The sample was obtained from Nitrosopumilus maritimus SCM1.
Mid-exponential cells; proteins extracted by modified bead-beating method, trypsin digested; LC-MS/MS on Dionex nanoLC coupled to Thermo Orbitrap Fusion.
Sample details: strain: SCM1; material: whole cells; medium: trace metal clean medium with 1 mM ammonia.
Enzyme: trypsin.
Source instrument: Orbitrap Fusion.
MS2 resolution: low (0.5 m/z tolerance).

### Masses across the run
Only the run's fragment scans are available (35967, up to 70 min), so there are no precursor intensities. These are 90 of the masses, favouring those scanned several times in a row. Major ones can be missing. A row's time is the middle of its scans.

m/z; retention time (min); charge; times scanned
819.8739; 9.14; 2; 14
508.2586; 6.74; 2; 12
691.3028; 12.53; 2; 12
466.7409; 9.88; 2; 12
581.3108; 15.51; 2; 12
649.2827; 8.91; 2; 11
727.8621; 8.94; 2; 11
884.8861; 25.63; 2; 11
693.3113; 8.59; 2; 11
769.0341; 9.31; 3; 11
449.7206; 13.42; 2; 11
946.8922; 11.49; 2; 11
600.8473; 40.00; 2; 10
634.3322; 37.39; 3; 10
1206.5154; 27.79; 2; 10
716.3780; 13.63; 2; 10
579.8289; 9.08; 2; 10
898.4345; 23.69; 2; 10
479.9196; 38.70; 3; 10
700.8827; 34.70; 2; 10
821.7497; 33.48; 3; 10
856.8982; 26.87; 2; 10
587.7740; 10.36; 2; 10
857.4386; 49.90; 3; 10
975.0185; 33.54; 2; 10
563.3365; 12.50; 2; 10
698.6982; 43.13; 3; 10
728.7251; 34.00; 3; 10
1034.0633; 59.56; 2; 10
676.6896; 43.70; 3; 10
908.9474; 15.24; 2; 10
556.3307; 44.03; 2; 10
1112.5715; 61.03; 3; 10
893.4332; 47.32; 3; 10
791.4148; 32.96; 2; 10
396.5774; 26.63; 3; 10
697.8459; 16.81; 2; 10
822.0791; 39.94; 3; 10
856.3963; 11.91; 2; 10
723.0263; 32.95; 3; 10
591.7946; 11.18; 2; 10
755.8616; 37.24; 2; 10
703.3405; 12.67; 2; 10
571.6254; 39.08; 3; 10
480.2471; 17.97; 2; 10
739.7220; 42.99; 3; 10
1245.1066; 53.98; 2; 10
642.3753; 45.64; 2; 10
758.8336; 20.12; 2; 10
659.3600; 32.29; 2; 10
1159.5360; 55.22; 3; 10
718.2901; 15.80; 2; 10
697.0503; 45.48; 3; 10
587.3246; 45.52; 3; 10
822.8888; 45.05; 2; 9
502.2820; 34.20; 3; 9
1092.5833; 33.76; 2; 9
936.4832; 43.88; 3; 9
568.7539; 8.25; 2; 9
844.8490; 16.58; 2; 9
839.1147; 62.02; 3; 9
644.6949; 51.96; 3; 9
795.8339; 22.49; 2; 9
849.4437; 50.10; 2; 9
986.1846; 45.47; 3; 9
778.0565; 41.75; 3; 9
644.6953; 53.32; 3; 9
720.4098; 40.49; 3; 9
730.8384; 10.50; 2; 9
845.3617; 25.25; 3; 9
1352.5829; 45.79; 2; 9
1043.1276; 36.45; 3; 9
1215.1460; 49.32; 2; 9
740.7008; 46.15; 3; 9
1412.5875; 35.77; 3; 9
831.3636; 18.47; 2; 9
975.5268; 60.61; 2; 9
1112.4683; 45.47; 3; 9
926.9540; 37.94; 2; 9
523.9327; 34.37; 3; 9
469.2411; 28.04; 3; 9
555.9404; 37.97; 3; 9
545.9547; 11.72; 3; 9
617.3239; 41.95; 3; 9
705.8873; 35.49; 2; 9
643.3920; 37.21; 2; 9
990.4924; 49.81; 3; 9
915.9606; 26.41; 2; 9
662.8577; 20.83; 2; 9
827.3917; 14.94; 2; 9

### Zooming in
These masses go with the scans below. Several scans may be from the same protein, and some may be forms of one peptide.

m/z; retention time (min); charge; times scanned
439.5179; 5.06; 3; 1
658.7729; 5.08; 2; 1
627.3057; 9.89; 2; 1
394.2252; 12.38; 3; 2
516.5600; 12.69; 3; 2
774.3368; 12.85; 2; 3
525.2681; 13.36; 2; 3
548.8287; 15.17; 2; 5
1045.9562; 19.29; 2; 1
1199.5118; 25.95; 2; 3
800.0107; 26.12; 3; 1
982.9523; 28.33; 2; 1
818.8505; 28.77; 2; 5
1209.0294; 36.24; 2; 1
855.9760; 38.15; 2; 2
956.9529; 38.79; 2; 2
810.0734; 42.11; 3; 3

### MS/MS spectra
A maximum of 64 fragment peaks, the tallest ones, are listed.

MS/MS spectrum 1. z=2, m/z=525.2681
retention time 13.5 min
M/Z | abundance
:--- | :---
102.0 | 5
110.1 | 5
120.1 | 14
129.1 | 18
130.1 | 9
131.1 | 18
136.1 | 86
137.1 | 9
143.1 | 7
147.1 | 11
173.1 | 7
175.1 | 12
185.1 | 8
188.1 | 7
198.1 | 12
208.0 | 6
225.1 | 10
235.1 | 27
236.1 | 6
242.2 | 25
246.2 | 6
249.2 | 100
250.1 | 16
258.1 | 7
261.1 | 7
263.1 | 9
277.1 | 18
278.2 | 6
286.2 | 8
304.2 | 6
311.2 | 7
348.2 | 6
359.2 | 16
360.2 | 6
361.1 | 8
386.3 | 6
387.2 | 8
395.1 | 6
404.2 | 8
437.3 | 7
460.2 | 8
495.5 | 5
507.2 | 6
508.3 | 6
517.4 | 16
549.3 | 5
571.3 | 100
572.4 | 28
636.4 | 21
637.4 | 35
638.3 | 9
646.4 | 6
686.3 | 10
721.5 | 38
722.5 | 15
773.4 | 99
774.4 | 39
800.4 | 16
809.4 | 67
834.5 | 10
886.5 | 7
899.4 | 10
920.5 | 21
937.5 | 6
Match: YISDPDLAR [99%]
Matched peaks: 175.1: y(1), 246.2: y(2), 359.2: y(3), 571.3: y(5), 286.2: y(5)++, 686.3: y(6), 773.4: y(7), 387.2: y(7)++, 886.5: y(8), 277.1: b(2), 249.2: a(2), 572.4: y(5) isotope, 774.4: y(7) isotope

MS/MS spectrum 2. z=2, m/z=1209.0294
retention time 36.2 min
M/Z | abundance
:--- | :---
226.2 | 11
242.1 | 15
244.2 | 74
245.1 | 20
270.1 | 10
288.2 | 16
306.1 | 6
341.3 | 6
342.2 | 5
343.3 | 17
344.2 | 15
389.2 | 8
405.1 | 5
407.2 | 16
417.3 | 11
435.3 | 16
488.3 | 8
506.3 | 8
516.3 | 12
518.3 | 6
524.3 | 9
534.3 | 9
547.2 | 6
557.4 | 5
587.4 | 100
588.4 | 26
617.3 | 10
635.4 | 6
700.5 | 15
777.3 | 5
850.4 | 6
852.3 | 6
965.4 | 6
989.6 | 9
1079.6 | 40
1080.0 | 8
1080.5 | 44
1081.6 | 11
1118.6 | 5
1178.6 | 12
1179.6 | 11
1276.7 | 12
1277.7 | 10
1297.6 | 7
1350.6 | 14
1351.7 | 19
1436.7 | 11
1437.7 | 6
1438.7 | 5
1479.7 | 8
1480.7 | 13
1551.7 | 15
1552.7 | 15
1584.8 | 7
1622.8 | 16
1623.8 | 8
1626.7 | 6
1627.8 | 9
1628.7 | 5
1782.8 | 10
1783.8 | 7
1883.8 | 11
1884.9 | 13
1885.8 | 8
Match: ESAFVTC[+57.0215]ADC[+57.0215]GTEC[+57.0215]EIPFVPK [99%]
Matched peaks: 244.2: y(2), 343.3: y(3), 587.4: y(5), 700.5: y(6), 989.6: y(8), 1118.6: y(9), 1276.7: y(11), 1436.7: y(12), 1551.7: y(13), 1622.8: y(14), 1782.8: y(15), 1883.8: y(16), 288.2: b(3), 435.3: b(4), 534.3: b(5), 635.4: b(6), 226.2: y(2)-H2O, 270.1: b(3)-H2O, 417.3: b(4)-H2O, 516.3: b(5)-H2O, 617.3: b(6)-H2O, 777.3: b(7)-H2O, 407.2: a(4), 506.3: a(5), 588.4: y(5) isotope, 1277.7: y(11) isotope, 1437.7: y(12) isotope, 1552.7: y(13) isotope, 1623.8: y(14) isotope, 1783.8: y(15) isotope, 1884.9: y(16) isotope

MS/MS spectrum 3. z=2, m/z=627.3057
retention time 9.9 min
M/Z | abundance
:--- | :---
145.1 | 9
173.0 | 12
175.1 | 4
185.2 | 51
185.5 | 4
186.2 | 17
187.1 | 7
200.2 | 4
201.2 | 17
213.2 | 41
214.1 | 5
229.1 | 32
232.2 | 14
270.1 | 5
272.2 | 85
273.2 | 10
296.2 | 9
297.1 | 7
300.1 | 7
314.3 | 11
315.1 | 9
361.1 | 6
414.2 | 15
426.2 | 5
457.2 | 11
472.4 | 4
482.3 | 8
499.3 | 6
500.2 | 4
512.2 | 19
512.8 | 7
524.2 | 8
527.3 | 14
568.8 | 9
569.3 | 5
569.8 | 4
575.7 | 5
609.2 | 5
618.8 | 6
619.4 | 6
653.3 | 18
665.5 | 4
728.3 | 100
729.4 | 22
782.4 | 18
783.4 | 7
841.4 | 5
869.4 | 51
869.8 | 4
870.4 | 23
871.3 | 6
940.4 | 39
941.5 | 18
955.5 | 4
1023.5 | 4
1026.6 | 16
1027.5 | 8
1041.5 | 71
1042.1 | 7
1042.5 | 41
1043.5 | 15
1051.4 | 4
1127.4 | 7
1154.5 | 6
Match: VLTASEEYEGR [99%]
Matched peaks: 175.1: y(1), 232.2: y(2), 361.1: y(3), 524.2: y(4), 653.3: y(5), 782.4: y(6), 869.4: y(7), 940.4: y(8), 1041.5: y(9), 1154.5: y(10), 213.2: b(2), 314.3: b(3), 472.4: b(5), 1023.5: y(9)-H2O, 568.8: y(10)-H2O++, 296.2: b(3)-H2O, 185.2: a(2), 783.4: y(6) isotope, 941.5: y(8) isotope

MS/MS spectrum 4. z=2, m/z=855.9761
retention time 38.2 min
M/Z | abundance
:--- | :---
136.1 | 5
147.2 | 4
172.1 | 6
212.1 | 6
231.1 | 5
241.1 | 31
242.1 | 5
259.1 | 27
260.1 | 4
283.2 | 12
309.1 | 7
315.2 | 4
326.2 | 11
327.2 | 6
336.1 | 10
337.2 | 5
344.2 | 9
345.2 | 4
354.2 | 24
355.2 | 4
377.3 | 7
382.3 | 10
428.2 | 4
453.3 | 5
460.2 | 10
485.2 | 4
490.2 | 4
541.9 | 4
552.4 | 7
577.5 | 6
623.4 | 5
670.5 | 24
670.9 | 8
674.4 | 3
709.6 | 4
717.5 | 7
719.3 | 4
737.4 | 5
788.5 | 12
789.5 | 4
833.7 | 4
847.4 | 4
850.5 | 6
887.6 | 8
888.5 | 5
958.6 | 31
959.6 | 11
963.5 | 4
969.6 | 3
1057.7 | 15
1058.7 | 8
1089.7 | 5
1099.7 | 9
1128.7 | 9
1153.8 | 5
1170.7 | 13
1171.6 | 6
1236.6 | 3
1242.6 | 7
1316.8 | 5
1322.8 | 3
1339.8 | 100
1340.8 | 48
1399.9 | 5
Match: GNSIPNAVAVANIITEK [99%]
Matched peaks: 147.2: y(1), 377.3: y(3), 490.2: y(4), 717.5: y(6), 788.5: y(7), 887.6: y(8), 958.6: y(9), 1057.7: y(10), 1128.7: y(11), 1242.6: y(12), 1339.8: y(13), 670.5: y(13)++, 172.1: b(2), 259.1: b(3), 1322.8: y(13)-NH3, 241.1: b(3)-H2O, 354.2: b(4)-H2O, 1316.8: b(14)-H2O, 231.1: a(3), 344.2: a(4), 789.5: y(7) isotope, 888.5: y(8) isotope, 959.6: y(9) isotope, 1058.7: y(10) isotope, 1340.8: y(13) isotope

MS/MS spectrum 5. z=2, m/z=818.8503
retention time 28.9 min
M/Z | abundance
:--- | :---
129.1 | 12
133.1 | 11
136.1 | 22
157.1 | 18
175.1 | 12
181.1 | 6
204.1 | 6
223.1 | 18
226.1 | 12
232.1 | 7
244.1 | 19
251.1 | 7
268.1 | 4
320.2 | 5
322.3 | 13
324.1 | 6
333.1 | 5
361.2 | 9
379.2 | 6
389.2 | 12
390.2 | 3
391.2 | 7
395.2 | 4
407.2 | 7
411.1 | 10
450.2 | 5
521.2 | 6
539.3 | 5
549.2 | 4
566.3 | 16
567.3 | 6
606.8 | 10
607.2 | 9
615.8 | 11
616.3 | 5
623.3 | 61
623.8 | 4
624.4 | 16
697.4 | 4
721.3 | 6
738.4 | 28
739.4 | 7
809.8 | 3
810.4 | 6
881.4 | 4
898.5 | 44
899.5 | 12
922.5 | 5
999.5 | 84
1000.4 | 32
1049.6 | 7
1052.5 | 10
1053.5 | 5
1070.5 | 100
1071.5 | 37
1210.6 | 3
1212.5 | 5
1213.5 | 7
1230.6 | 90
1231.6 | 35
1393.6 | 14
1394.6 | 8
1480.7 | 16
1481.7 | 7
Match: GVSYC[+57.0215]ATC[+57.0215]DGPFFR [99%]
Matched peaks: 175.1: y(1), 322.3: y(2), 566.3: y(4), 623.3: y(5), 738.4: y(6), 898.5: y(7), 999.5: y(8), 1070.5: y(9), 1230.6: y(10), 615.8: y(10)++, 1393.6: y(11), 697.4: y(11)++, 1480.7: y(12), 157.1: b(2), 244.1: b(3), 407.2: b(4), 567.3: b(5), 739.4: b(7), 1052.5: y(9)-H2O, 1212.5: y(10)-H2O, 1213.5: y(10)-NH3, 606.8: y(10)-H2O++, 226.1: b(3)-H2O, 389.2: b(4)-H2O, 549.2: b(5)-H2O, 129.1: a(2), 379.2: a(4), 539.3: a(5), 809.8: p-H2O++, 136.1: Imm-Y, 1000.4: y(8) isotope, 1231.6: y(10) isotope, 1394.6: y(11) isotope, 1481.7: y(12) isotope

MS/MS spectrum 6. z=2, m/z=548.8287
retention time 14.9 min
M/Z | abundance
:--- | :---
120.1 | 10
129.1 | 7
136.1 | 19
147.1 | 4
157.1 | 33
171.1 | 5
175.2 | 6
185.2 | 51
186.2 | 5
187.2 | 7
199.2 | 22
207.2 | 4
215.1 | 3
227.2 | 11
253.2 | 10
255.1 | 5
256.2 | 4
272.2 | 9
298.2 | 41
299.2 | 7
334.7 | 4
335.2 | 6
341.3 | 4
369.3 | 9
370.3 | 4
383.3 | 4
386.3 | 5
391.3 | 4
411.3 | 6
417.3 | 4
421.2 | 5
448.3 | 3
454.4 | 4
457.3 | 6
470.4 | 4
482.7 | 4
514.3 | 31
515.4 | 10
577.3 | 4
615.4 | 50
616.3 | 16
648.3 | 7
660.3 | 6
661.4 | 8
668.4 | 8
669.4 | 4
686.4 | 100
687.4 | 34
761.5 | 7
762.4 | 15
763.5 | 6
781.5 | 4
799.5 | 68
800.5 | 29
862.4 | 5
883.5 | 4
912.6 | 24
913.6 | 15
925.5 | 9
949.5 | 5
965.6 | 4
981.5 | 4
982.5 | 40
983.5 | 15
Match: AIIIATGANPR [99%]
Matched peaks: 175.2: y(1), 272.2: y(2), 386.3: y(3), 457.3: y(4), 514.3: y(5), 615.4: y(6), 686.4: y(7), 799.5: y(8), 912.6: y(9), 185.2: b(2), 298.2: b(3), 411.3: b(4), 255.1: y(2)-NH3, 369.3: y(3)-NH3, 668.4: y(7)-H2O, 781.5: y(8)-H2O, 383.3: a(4), 454.4: a(5), 157.1: a(2) or y(1)-H2O, 515.4: y(5) isotope, 616.3: y(6) isotope, 687.4: y(7) isotope, 800.5: y(8) isotope, 913.6: y(9) isotope

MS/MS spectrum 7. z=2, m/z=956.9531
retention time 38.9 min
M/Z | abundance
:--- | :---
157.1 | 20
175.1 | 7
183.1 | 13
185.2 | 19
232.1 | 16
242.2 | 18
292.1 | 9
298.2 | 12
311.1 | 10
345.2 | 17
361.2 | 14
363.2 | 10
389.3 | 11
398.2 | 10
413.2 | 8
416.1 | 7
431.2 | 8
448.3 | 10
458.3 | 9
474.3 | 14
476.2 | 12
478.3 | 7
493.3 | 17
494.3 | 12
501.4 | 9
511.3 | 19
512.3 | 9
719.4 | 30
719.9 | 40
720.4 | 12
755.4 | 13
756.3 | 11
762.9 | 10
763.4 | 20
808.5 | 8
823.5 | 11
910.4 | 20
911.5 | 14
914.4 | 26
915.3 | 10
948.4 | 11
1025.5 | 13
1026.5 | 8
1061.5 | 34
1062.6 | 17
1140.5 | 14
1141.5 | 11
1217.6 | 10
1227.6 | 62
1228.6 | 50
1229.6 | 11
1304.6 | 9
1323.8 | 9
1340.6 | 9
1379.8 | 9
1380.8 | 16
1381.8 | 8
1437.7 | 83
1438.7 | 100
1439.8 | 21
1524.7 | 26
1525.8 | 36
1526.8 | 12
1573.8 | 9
Match: ALGFSPISDDSSFDEIGR [99%]
Matched peaks: 175.1: y(1), 232.1: y(2), 345.2: y(3), 474.3: y(4), 823.5: y(7), 910.4: y(8), 1025.5: y(9), 1140.5: y(10), 1227.6: y(11), 1340.6: y(12), 1437.7: y(13), 1524.7: y(14), 762.9: y(14)++, 185.2: b(2), 242.2: b(3), 389.3: b(4), 476.2: b(5), 458.3: b(5)-H2O, 755.4: b(8)-H2O, 361.2: a(4), 448.3: a(5), 157.1: a(2) or y(1)-H2O, 719.4: y(13)++ or y(6)-NH3, 911.5: y(8) isotope, 1026.5: y(9) isotope, 1141.5: y(10) isotope, 1228.6: y(11) isotope

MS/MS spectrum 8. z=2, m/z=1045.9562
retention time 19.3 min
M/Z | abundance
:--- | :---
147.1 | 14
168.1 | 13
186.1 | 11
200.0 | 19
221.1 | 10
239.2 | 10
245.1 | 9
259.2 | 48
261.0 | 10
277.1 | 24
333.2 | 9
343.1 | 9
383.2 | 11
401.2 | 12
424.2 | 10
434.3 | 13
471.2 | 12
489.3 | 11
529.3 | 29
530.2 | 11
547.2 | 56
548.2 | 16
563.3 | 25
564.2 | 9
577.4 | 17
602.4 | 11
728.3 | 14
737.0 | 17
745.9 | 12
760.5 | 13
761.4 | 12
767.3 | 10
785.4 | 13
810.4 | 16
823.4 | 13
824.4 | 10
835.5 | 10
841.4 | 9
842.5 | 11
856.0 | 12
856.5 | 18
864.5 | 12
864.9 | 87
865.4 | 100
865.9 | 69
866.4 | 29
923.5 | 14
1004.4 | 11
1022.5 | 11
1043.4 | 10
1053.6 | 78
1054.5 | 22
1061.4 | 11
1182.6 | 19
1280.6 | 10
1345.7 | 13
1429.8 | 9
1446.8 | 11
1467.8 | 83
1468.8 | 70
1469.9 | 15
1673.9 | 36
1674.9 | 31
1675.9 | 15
Match: [+42.0106]-MLNDETYEPQGHEQTEK [90%]
Matched peaks: 147.1: y(1), 1053.6: y(9), 1182.6: y(10), 1345.7: y(11), 1446.8: y(12), 401.2: b(3), 810.4: y(7)-H2O, 383.2: b(3)-H2O, 728.3: b(6)-H2O, 259.2: a(2), 1054.5: y(9) isotope

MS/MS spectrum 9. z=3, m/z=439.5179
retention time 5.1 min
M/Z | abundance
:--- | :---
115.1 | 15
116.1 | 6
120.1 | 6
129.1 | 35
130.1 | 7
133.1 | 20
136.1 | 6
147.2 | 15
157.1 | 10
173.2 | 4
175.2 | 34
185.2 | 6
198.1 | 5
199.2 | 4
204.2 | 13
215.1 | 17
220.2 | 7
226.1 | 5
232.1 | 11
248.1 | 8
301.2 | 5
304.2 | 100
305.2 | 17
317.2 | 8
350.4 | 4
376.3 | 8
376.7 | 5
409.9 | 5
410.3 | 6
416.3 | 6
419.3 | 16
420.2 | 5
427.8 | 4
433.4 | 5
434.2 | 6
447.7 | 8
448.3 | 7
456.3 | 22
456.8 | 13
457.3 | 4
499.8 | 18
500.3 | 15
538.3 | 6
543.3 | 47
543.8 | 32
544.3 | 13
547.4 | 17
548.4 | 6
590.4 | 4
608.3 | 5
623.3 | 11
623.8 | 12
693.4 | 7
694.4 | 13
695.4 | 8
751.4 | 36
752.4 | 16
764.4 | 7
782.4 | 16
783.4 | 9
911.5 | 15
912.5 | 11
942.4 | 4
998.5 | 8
Match: AC[+57.0215]SSC[+57.0215]GFKDER [99%]
Matched peaks: 175.2: y(1), 304.2: y(2), 419.3: y(3), 547.4: y(4), 694.4: y(5), 751.4: y(6), 376.3: y(6)++, 911.5: y(7), 456.3: y(7)++, 998.5: y(8), 499.8: y(8)++, 543.3: y(9)++, 232.1: b(2), 157.1: y(1)-H2O, 301.2: b(3)-H2O, 204.2: a(2), 623.3: b(6) or y(10)++, 120.1: Imm-F, 420.2: y(3) isotope, 548.4: y(4) isotope, 752.4: y(6) isotope, 912.5: y(7) isotope

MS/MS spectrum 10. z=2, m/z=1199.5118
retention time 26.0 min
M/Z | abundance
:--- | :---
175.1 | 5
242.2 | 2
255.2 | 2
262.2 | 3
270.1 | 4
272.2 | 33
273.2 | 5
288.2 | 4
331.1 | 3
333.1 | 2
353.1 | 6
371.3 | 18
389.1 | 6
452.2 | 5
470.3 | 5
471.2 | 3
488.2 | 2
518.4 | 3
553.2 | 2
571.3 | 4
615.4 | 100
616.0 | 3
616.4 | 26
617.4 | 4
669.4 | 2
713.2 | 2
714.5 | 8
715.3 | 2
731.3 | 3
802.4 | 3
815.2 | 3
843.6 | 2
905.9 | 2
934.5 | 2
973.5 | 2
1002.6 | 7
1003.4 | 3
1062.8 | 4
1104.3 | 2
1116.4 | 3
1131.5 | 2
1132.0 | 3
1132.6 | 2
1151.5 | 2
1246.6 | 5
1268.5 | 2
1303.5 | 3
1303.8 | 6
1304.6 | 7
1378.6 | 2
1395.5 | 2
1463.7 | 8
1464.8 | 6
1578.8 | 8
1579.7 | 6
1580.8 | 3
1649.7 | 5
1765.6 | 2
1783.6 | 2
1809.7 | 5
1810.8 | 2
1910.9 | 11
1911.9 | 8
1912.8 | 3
Match: ESATVTC[+57.0215]ADC[+57.0215]GDEC[+57.0215]QVPFVPR [99%]
Matched peaks: 175.1: y(1), 272.2: y(2), 371.3: y(3), 518.4: y(4), 615.4: y(5), 714.5: y(6), 1002.6: y(8), 1131.5: y(9), 1246.6: y(10), 1303.8: y(11), 1463.7: y(12), 1578.8: y(13), 1649.7: y(14), 1809.7: y(15), 1910.9: y(16), 288.2: b(3), 389.1: b(4), 488.2: b(5), 1783.6: b(16), 255.2: y(2)-NH3, 270.1: b(3)-H2O, 470.3: b(5)-H2O, 571.3: b(6)-H2O, 731.3: b(7)-H2O, 802.4: b(8)-H2O, 1378.6: b(13)-H2O, 715.3: y(6) isotope, 1003.4: y(8) isotope, 1464.8: y(12) isotope, 1579.7: y(13) isotope, 1810.8: y(15) isotope, 1911.9: y(16) isotope

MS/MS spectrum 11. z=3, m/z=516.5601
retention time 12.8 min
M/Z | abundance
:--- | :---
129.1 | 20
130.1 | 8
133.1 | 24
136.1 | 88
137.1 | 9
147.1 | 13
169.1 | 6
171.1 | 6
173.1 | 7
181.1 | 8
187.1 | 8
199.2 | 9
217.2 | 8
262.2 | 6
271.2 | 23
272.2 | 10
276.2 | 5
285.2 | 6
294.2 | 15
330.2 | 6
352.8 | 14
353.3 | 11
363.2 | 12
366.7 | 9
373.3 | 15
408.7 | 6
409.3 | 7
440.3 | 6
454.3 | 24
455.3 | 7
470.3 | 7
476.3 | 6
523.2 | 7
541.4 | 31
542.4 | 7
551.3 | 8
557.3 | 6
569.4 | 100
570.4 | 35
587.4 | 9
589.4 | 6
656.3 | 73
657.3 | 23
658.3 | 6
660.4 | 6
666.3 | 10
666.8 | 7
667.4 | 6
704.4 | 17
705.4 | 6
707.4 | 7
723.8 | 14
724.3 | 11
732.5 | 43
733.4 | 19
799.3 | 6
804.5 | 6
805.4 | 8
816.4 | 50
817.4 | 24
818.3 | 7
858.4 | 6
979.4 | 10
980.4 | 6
Match: TDRPVYC[+57.0215]SDC[+57.0215]FK [80%]; TDRPVYC[+57.0215]DSC[+57.0215]FK [15%]
Matched peaks (best match): 147.1: y(1), 294.2: y(2), 454.3: y(3), 656.3: y(5), 816.4: y(6), 408.7: y(6)++, 666.3: y(10)++, 723.8: y(11)++, 217.2: b(2), 373.3: b(3), 187.1: b(3)++, 470.3: b(4), 732.5: b(6), 366.7: b(6)++, 129.1: y(1)-H2O, 799.3: y(6)-NH3, 199.2: b(2)-H2O, 541.4: a(5), 551.3: b(5)-H2O or y(4)-H2O, 569.4: b(5) or y(4), 979.4: y(7) or b(8), 136.1: Imm-Y, 455.3: y(3) isotope, 657.3: y(5) isotope, 733.4: b(6) isotope, 817.4: y(6) isotope

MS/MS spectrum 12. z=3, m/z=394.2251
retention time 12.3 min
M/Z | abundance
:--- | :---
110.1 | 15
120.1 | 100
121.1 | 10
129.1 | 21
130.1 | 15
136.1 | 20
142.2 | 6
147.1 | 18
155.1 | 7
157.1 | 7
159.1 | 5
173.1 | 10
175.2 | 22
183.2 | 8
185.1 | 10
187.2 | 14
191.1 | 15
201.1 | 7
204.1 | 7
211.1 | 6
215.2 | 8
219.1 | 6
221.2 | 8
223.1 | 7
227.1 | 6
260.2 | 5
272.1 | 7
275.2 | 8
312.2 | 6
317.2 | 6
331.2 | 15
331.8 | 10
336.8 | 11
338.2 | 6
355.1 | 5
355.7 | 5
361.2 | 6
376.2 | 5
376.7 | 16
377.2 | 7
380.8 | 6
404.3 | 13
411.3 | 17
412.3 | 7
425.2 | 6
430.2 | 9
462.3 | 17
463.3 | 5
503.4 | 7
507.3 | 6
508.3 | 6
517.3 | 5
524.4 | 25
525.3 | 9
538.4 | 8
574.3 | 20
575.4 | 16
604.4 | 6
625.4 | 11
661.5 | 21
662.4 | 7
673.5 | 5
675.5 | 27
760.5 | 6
Match: FATTVHLVHR [99%]
Matched peaks: 175.2: y(1), 312.2: y(2), 411.3: y(3), 524.4: y(4), 661.5: y(5), 331.2: y(5)++, 760.5: y(6), 380.8: y(6)++, 517.3: y(9)++, 219.1: b(2), 201.1: b(2)-H2O, 376.7: b(7)-H2O++, 191.1: a(2), 110.1: Imm-H, 120.1: Imm-F, 525.3: y(4) isotope, 662.4: y(5) isotope

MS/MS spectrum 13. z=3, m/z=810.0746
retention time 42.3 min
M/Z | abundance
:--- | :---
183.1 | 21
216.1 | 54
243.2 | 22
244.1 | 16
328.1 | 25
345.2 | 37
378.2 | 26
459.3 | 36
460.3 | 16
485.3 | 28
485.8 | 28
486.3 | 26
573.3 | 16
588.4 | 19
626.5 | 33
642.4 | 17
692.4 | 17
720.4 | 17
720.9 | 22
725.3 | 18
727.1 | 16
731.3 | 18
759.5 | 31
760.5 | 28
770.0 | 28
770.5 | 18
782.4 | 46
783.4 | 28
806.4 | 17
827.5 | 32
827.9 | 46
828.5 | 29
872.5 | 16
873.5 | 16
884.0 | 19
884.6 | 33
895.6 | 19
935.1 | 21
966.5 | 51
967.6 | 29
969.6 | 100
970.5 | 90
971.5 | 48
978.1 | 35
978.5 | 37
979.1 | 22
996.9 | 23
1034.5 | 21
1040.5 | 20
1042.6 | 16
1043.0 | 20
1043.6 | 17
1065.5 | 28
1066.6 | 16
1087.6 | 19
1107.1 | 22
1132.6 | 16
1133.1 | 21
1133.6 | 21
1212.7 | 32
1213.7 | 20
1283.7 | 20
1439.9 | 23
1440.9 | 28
Match: TNEESTLDVGGLFVAIGHEPNTK [99%]
Matched peaks: 459.3: y(4), 588.4: y(5), 725.3: y(6), 782.4: y(7), 895.6: y(8), 966.5: y(9), 1065.5: y(10), 1212.7: y(11), 1439.9: y(14), 720.9: y(14)++, 770.0: y(15)++, 827.9: y(16)++, 884.0: y(17)++, 978.1: y(19)++, 1042.6: y(20)++, 1107.1: y(21)++, 216.1: b(2), 345.2: b(3), 328.1: b(3)-NH3, 1132.6: b(22)-H2O++, 783.4: y(7) isotope, 967.6: y(9) isotope, 1066.6: y(10) isotope, 1213.7: y(11) isotope

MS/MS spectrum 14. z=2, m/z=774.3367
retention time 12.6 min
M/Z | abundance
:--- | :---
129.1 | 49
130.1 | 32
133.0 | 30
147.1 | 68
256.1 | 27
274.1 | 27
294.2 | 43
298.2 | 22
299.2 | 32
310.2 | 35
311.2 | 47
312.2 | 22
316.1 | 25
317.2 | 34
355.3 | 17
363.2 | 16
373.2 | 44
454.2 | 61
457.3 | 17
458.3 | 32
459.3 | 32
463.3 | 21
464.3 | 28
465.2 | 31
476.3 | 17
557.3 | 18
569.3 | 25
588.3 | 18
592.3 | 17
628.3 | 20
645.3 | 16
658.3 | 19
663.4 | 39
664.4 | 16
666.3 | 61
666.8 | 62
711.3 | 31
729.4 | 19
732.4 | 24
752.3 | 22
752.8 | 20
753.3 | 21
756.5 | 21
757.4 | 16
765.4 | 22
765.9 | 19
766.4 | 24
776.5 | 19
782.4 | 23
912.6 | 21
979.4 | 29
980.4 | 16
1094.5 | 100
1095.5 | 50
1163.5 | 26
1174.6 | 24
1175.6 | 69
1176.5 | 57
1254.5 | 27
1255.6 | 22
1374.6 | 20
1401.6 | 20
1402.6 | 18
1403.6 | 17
Match: TDRPVYC[+57.0215]SDC[+57.0215]FK [99%]
Matched peaks: 147.1: y(1), 294.2: y(2), 454.2: y(3), 979.4: y(7), 1175.6: y(9), 588.3: y(9)++, 666.3: y(10)++, 373.2: b(3), 732.4: b(6), 1094.5: b(9), 1254.5: b(10), 1401.6: b(11), 129.1: y(1)-H2O, 355.3: b(3)-H2O, 569.3: b(5) or y(4), 765.4: p-H2O++, 980.4: y(7) isotope, 1095.5: b(9) isotope, 1176.5: y(9) isotope, 1255.6: b(10) isotope, 1402.6: b(11) isotope

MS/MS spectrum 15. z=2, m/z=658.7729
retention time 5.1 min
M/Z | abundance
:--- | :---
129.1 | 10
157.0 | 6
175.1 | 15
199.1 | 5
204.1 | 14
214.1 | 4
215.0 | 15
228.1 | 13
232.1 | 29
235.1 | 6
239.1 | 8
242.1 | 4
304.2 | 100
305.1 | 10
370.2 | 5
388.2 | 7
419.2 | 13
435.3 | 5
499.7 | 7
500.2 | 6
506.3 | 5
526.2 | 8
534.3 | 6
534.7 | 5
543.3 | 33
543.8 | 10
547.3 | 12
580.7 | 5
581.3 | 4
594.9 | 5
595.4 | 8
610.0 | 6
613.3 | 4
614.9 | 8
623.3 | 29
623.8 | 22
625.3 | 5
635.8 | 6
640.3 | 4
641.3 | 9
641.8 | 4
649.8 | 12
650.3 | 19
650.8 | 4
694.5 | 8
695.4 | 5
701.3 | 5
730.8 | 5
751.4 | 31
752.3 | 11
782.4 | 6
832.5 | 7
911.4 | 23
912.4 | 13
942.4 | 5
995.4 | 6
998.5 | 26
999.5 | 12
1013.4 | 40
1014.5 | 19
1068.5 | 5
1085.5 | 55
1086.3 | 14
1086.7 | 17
The same neutral mass as scan 9, at another charge and at about the same time. Shared peaks include scan 9's y(3), y(4), y(5), y(6), y(7), y(8), y(8)++ and y(9)++.
Match: AC[+57.0215]SSC[+57.0215]GFKDER [99%]
Matched peaks: 175.1: y(1), 304.2: y(2), 419.2: y(3), 547.3: y(4), 694.5: y(5), 751.4: y(6), 911.4: y(7), 998.5: y(8), 499.7: y(8)++, 1085.5: y(9), 543.3: y(9)++, 232.1: b(2), 1013.4: b(9), 1068.5: y(9)-NH3, 214.1: b(2)-H2O, 215.0: b(2)-NH3, 388.2: b(4)-H2O, 995.4: b(9)-H2O, 204.1: a(2), 623.3: b(6) or y(10)++, 649.8: p-H2O++, 912.4: y(7) isotope, 999.5: y(8) isotope, 1014.5: b(9) isotope, 1086.3: y(9) isotope

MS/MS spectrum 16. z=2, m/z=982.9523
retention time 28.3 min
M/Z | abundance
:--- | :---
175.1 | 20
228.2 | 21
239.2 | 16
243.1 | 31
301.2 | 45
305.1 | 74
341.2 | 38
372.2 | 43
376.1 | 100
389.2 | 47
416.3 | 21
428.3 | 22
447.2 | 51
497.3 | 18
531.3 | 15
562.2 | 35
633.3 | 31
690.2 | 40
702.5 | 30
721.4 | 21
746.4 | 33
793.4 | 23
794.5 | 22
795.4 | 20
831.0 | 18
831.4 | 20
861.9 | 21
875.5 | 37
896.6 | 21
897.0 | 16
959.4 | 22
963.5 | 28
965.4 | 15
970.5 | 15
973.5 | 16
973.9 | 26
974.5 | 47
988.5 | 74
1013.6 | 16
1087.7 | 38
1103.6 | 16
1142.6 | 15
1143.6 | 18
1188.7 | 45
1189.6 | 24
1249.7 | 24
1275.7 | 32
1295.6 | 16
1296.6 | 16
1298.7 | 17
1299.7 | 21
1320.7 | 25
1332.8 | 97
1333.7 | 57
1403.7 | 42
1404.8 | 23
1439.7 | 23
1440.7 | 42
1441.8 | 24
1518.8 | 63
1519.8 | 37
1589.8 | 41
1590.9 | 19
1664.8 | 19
Match: [+42.0106]-MMAADAGSTVLESKDDGPK [99%]
Matched peaks: 301.2: y(3), 416.3: y(4), 531.3: y(5), 746.4: y(7), 875.5: y(8), 988.5: y(9), 1087.7: y(10), 1188.7: y(11), 1275.7: y(12), 1332.8: y(13), 1403.7: y(14), 702.5: y(14)++, 1518.8: y(15), 1589.8: y(16), 831.0: y(17)++, 896.6: y(18)++, 305.1: b(2), 376.1: b(3), 447.2: b(4), 562.2: b(5), 633.3: b(6), 690.2: b(7), 1664.8: b(16), 970.5: y(9)-H2O, 959.4: b(10)-H2O, 973.9: p-H2O++, 1189.6: y(11) isotope, 1333.7: y(13) isotope, 1404.8: y(14) isotope, 1519.8: y(15) isotope, 1590.9: y(16) isotope

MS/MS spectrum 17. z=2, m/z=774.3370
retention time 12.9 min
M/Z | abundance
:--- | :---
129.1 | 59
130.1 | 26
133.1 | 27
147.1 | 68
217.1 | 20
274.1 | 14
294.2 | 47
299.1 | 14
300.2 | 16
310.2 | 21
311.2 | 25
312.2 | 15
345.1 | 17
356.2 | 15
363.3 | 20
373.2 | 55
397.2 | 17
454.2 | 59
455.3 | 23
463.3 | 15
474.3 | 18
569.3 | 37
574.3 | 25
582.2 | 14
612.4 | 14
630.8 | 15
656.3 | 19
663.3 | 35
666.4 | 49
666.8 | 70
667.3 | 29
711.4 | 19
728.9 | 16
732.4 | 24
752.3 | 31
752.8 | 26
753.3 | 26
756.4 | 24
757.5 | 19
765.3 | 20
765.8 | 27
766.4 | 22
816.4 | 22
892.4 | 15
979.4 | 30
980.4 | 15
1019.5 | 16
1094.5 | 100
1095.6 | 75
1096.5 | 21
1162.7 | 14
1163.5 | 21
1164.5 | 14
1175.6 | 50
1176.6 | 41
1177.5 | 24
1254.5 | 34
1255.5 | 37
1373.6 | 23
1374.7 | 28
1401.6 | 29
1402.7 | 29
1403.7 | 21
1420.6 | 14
Same precursor as scan 14 and at about the same time. Recurring here: that scan's b(10), b(11), y(1), y(2), y(3), y(7), y(9) and y(10)++.
Match: TDRPVYC[+57.0215]SDC[+57.0215]FK [99%]
Matched peaks: 147.1: y(1), 294.2: y(2), 454.2: y(3), 656.3: y(5), 816.4: y(6), 979.4: y(7), 1175.6: y(9), 666.4: y(10)++, 217.1: b(2), 373.2: b(3), 732.4: b(6), 892.4: b(7), 1094.5: b(9), 1254.5: b(10), 1401.6: b(11), 129.1: y(1)-H2O, 356.2: b(3)-NH3, 345.1: a(3), 1373.6: a(11), 569.3: b(5) or y(4), 765.3: p-H2O++, 455.3: y(3) isotope, 980.4: y(7) isotope, 1095.6: b(9) isotope, 1176.6: y(9) isotope, 1402.7: b(11) isotope

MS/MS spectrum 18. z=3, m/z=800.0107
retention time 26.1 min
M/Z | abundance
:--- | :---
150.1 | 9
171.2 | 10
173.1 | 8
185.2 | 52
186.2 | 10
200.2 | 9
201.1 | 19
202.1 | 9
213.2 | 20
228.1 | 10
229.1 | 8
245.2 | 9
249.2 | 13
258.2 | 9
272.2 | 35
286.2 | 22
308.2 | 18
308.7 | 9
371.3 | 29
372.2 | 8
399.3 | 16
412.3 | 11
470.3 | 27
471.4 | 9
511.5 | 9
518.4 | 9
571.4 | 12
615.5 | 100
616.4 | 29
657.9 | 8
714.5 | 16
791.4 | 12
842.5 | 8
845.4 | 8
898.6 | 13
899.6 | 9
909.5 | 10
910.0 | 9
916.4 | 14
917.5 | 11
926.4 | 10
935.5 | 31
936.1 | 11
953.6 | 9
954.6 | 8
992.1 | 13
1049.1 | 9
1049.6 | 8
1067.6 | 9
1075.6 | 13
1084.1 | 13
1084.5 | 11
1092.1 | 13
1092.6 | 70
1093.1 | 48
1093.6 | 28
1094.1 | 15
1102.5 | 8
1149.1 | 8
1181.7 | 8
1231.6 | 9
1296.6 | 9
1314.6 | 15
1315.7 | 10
Same neutral mass as scan 10, in a different charge state and at about the same time. Recurring here: that scan's y(2), y(3), y(4), y(5) and y(6).
Match: ESATVTC[+57.0215]ADC[+57.0215]GDEC[+57.0215]QVPFVPR [90%]
Matched peaks: 272.2: y(2), 371.3: y(3), 518.4: y(4), 615.5: y(5), 308.2: y(5)++, 714.5: y(6), 842.5: y(7), 935.5: b(9), 470.3: b(5)-H2O, 372.2: y(3) isotope, 471.4: b(5)-H2O isotope, 616.4: y(5) isotope

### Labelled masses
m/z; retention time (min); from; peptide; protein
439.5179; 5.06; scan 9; AC[+57.0215]SSC[+57.0215]GFKDER; CxxC-x17-CxxC domain-containing protein (A9A4T4)
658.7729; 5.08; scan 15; AC[+57.0215]SSC[+57.0215]GFKDER; CxxC-x17-CxxC domain-containing protein (A9A4T4)
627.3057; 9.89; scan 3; VLTASEEYEGR; Thioredoxin reductase (A9A479)
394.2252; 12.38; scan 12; FATTVHLVHR; Thioredoxin reductase (A9A479)
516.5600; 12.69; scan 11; TDRPVYC[+57.0215]SDC[+57.0215]FK (uncertain); CxxC-x17-CxxC domain-containing protein (A9A4T4), if the peptide is right
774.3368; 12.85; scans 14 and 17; TDRPVYC[+57.0215]SDC[+57.0215]FK; CxxC-x17-CxxC domain-containing protein (A9A4T4)
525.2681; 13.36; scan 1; YISDPDLAR; CxxC-x17-CxxC domain-containing protein (A9A4T4)
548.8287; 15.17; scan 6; AIIIATGANPR; Thioredoxin reductase (A9A479)
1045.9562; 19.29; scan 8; [+42.0106]-MLNDETYEPQGHEQTEK; Alba, DNA/RNA-binding protein (A9A2B8)
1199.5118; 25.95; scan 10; ESATVTC[+57.0215]ADC[+57.0215]GDEC[+57.0215]QVPFVPR; CxxC-x17-CxxC domain-containing protein (A9A4T4)
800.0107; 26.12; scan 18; ESATVTC[+57.0215]ADC[+57.0215]GDEC[+57.0215]QVPFVPR; CxxC-x17-CxxC domain-containing protein (A9A4T4)
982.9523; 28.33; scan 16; [+42.0106]-MMAADAGSTVLESKDDGPK; Thioredoxin reductase (A9A479)
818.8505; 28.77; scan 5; GVSYC[+57.0215]ATC[+57.0215]DGPFFR; Thioredoxin reductase (A9A479)
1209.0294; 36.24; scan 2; ESAFVTC[+57.0215]ADC[+57.0215]GTEC[+57.0215]EIPFVPK; CxxC-x17-CxxC domain-containing protein (A9A4T4)
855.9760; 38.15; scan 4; GNSIPNAVAVANIITEK; Alba, DNA/RNA-binding protein (A9A2B8)
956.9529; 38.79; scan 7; ALGFSPISDDSSFDEIGR; CxxC-x17-CxxC domain-containing protein (A9A4T4)
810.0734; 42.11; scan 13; TNEESTLDVGGLFVAIGHEPNTK; Thioredoxin reductase (A9A479)

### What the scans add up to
- Scans 1, 2, 7, 9, 10, 14, 15, 17 and 18: 6 peptides of CxxC-x17-CxxC domain-containing protein (Nmar_1492, A9A4T4). These scans cover residues 48-68, 120-152, 253-281 and 291-299 of its 336 residues. Scan 11 may belong here too.
- Scans 3, 5, 6, 12, 13 and 16: 6 peptides of Thioredoxin reductase (Nmar_0672, A9A479). These scans cover residues 1-19, 118-139, 153-166, 189-198 and 245-267 of its 334 residues.
- Scans 4 and 8: 2 peptides of Alba, DNA/RNA-binding protein (Nmar_0933, A9A2B8). These scans cover residues 1-17 and 53-69 of its 104 residues.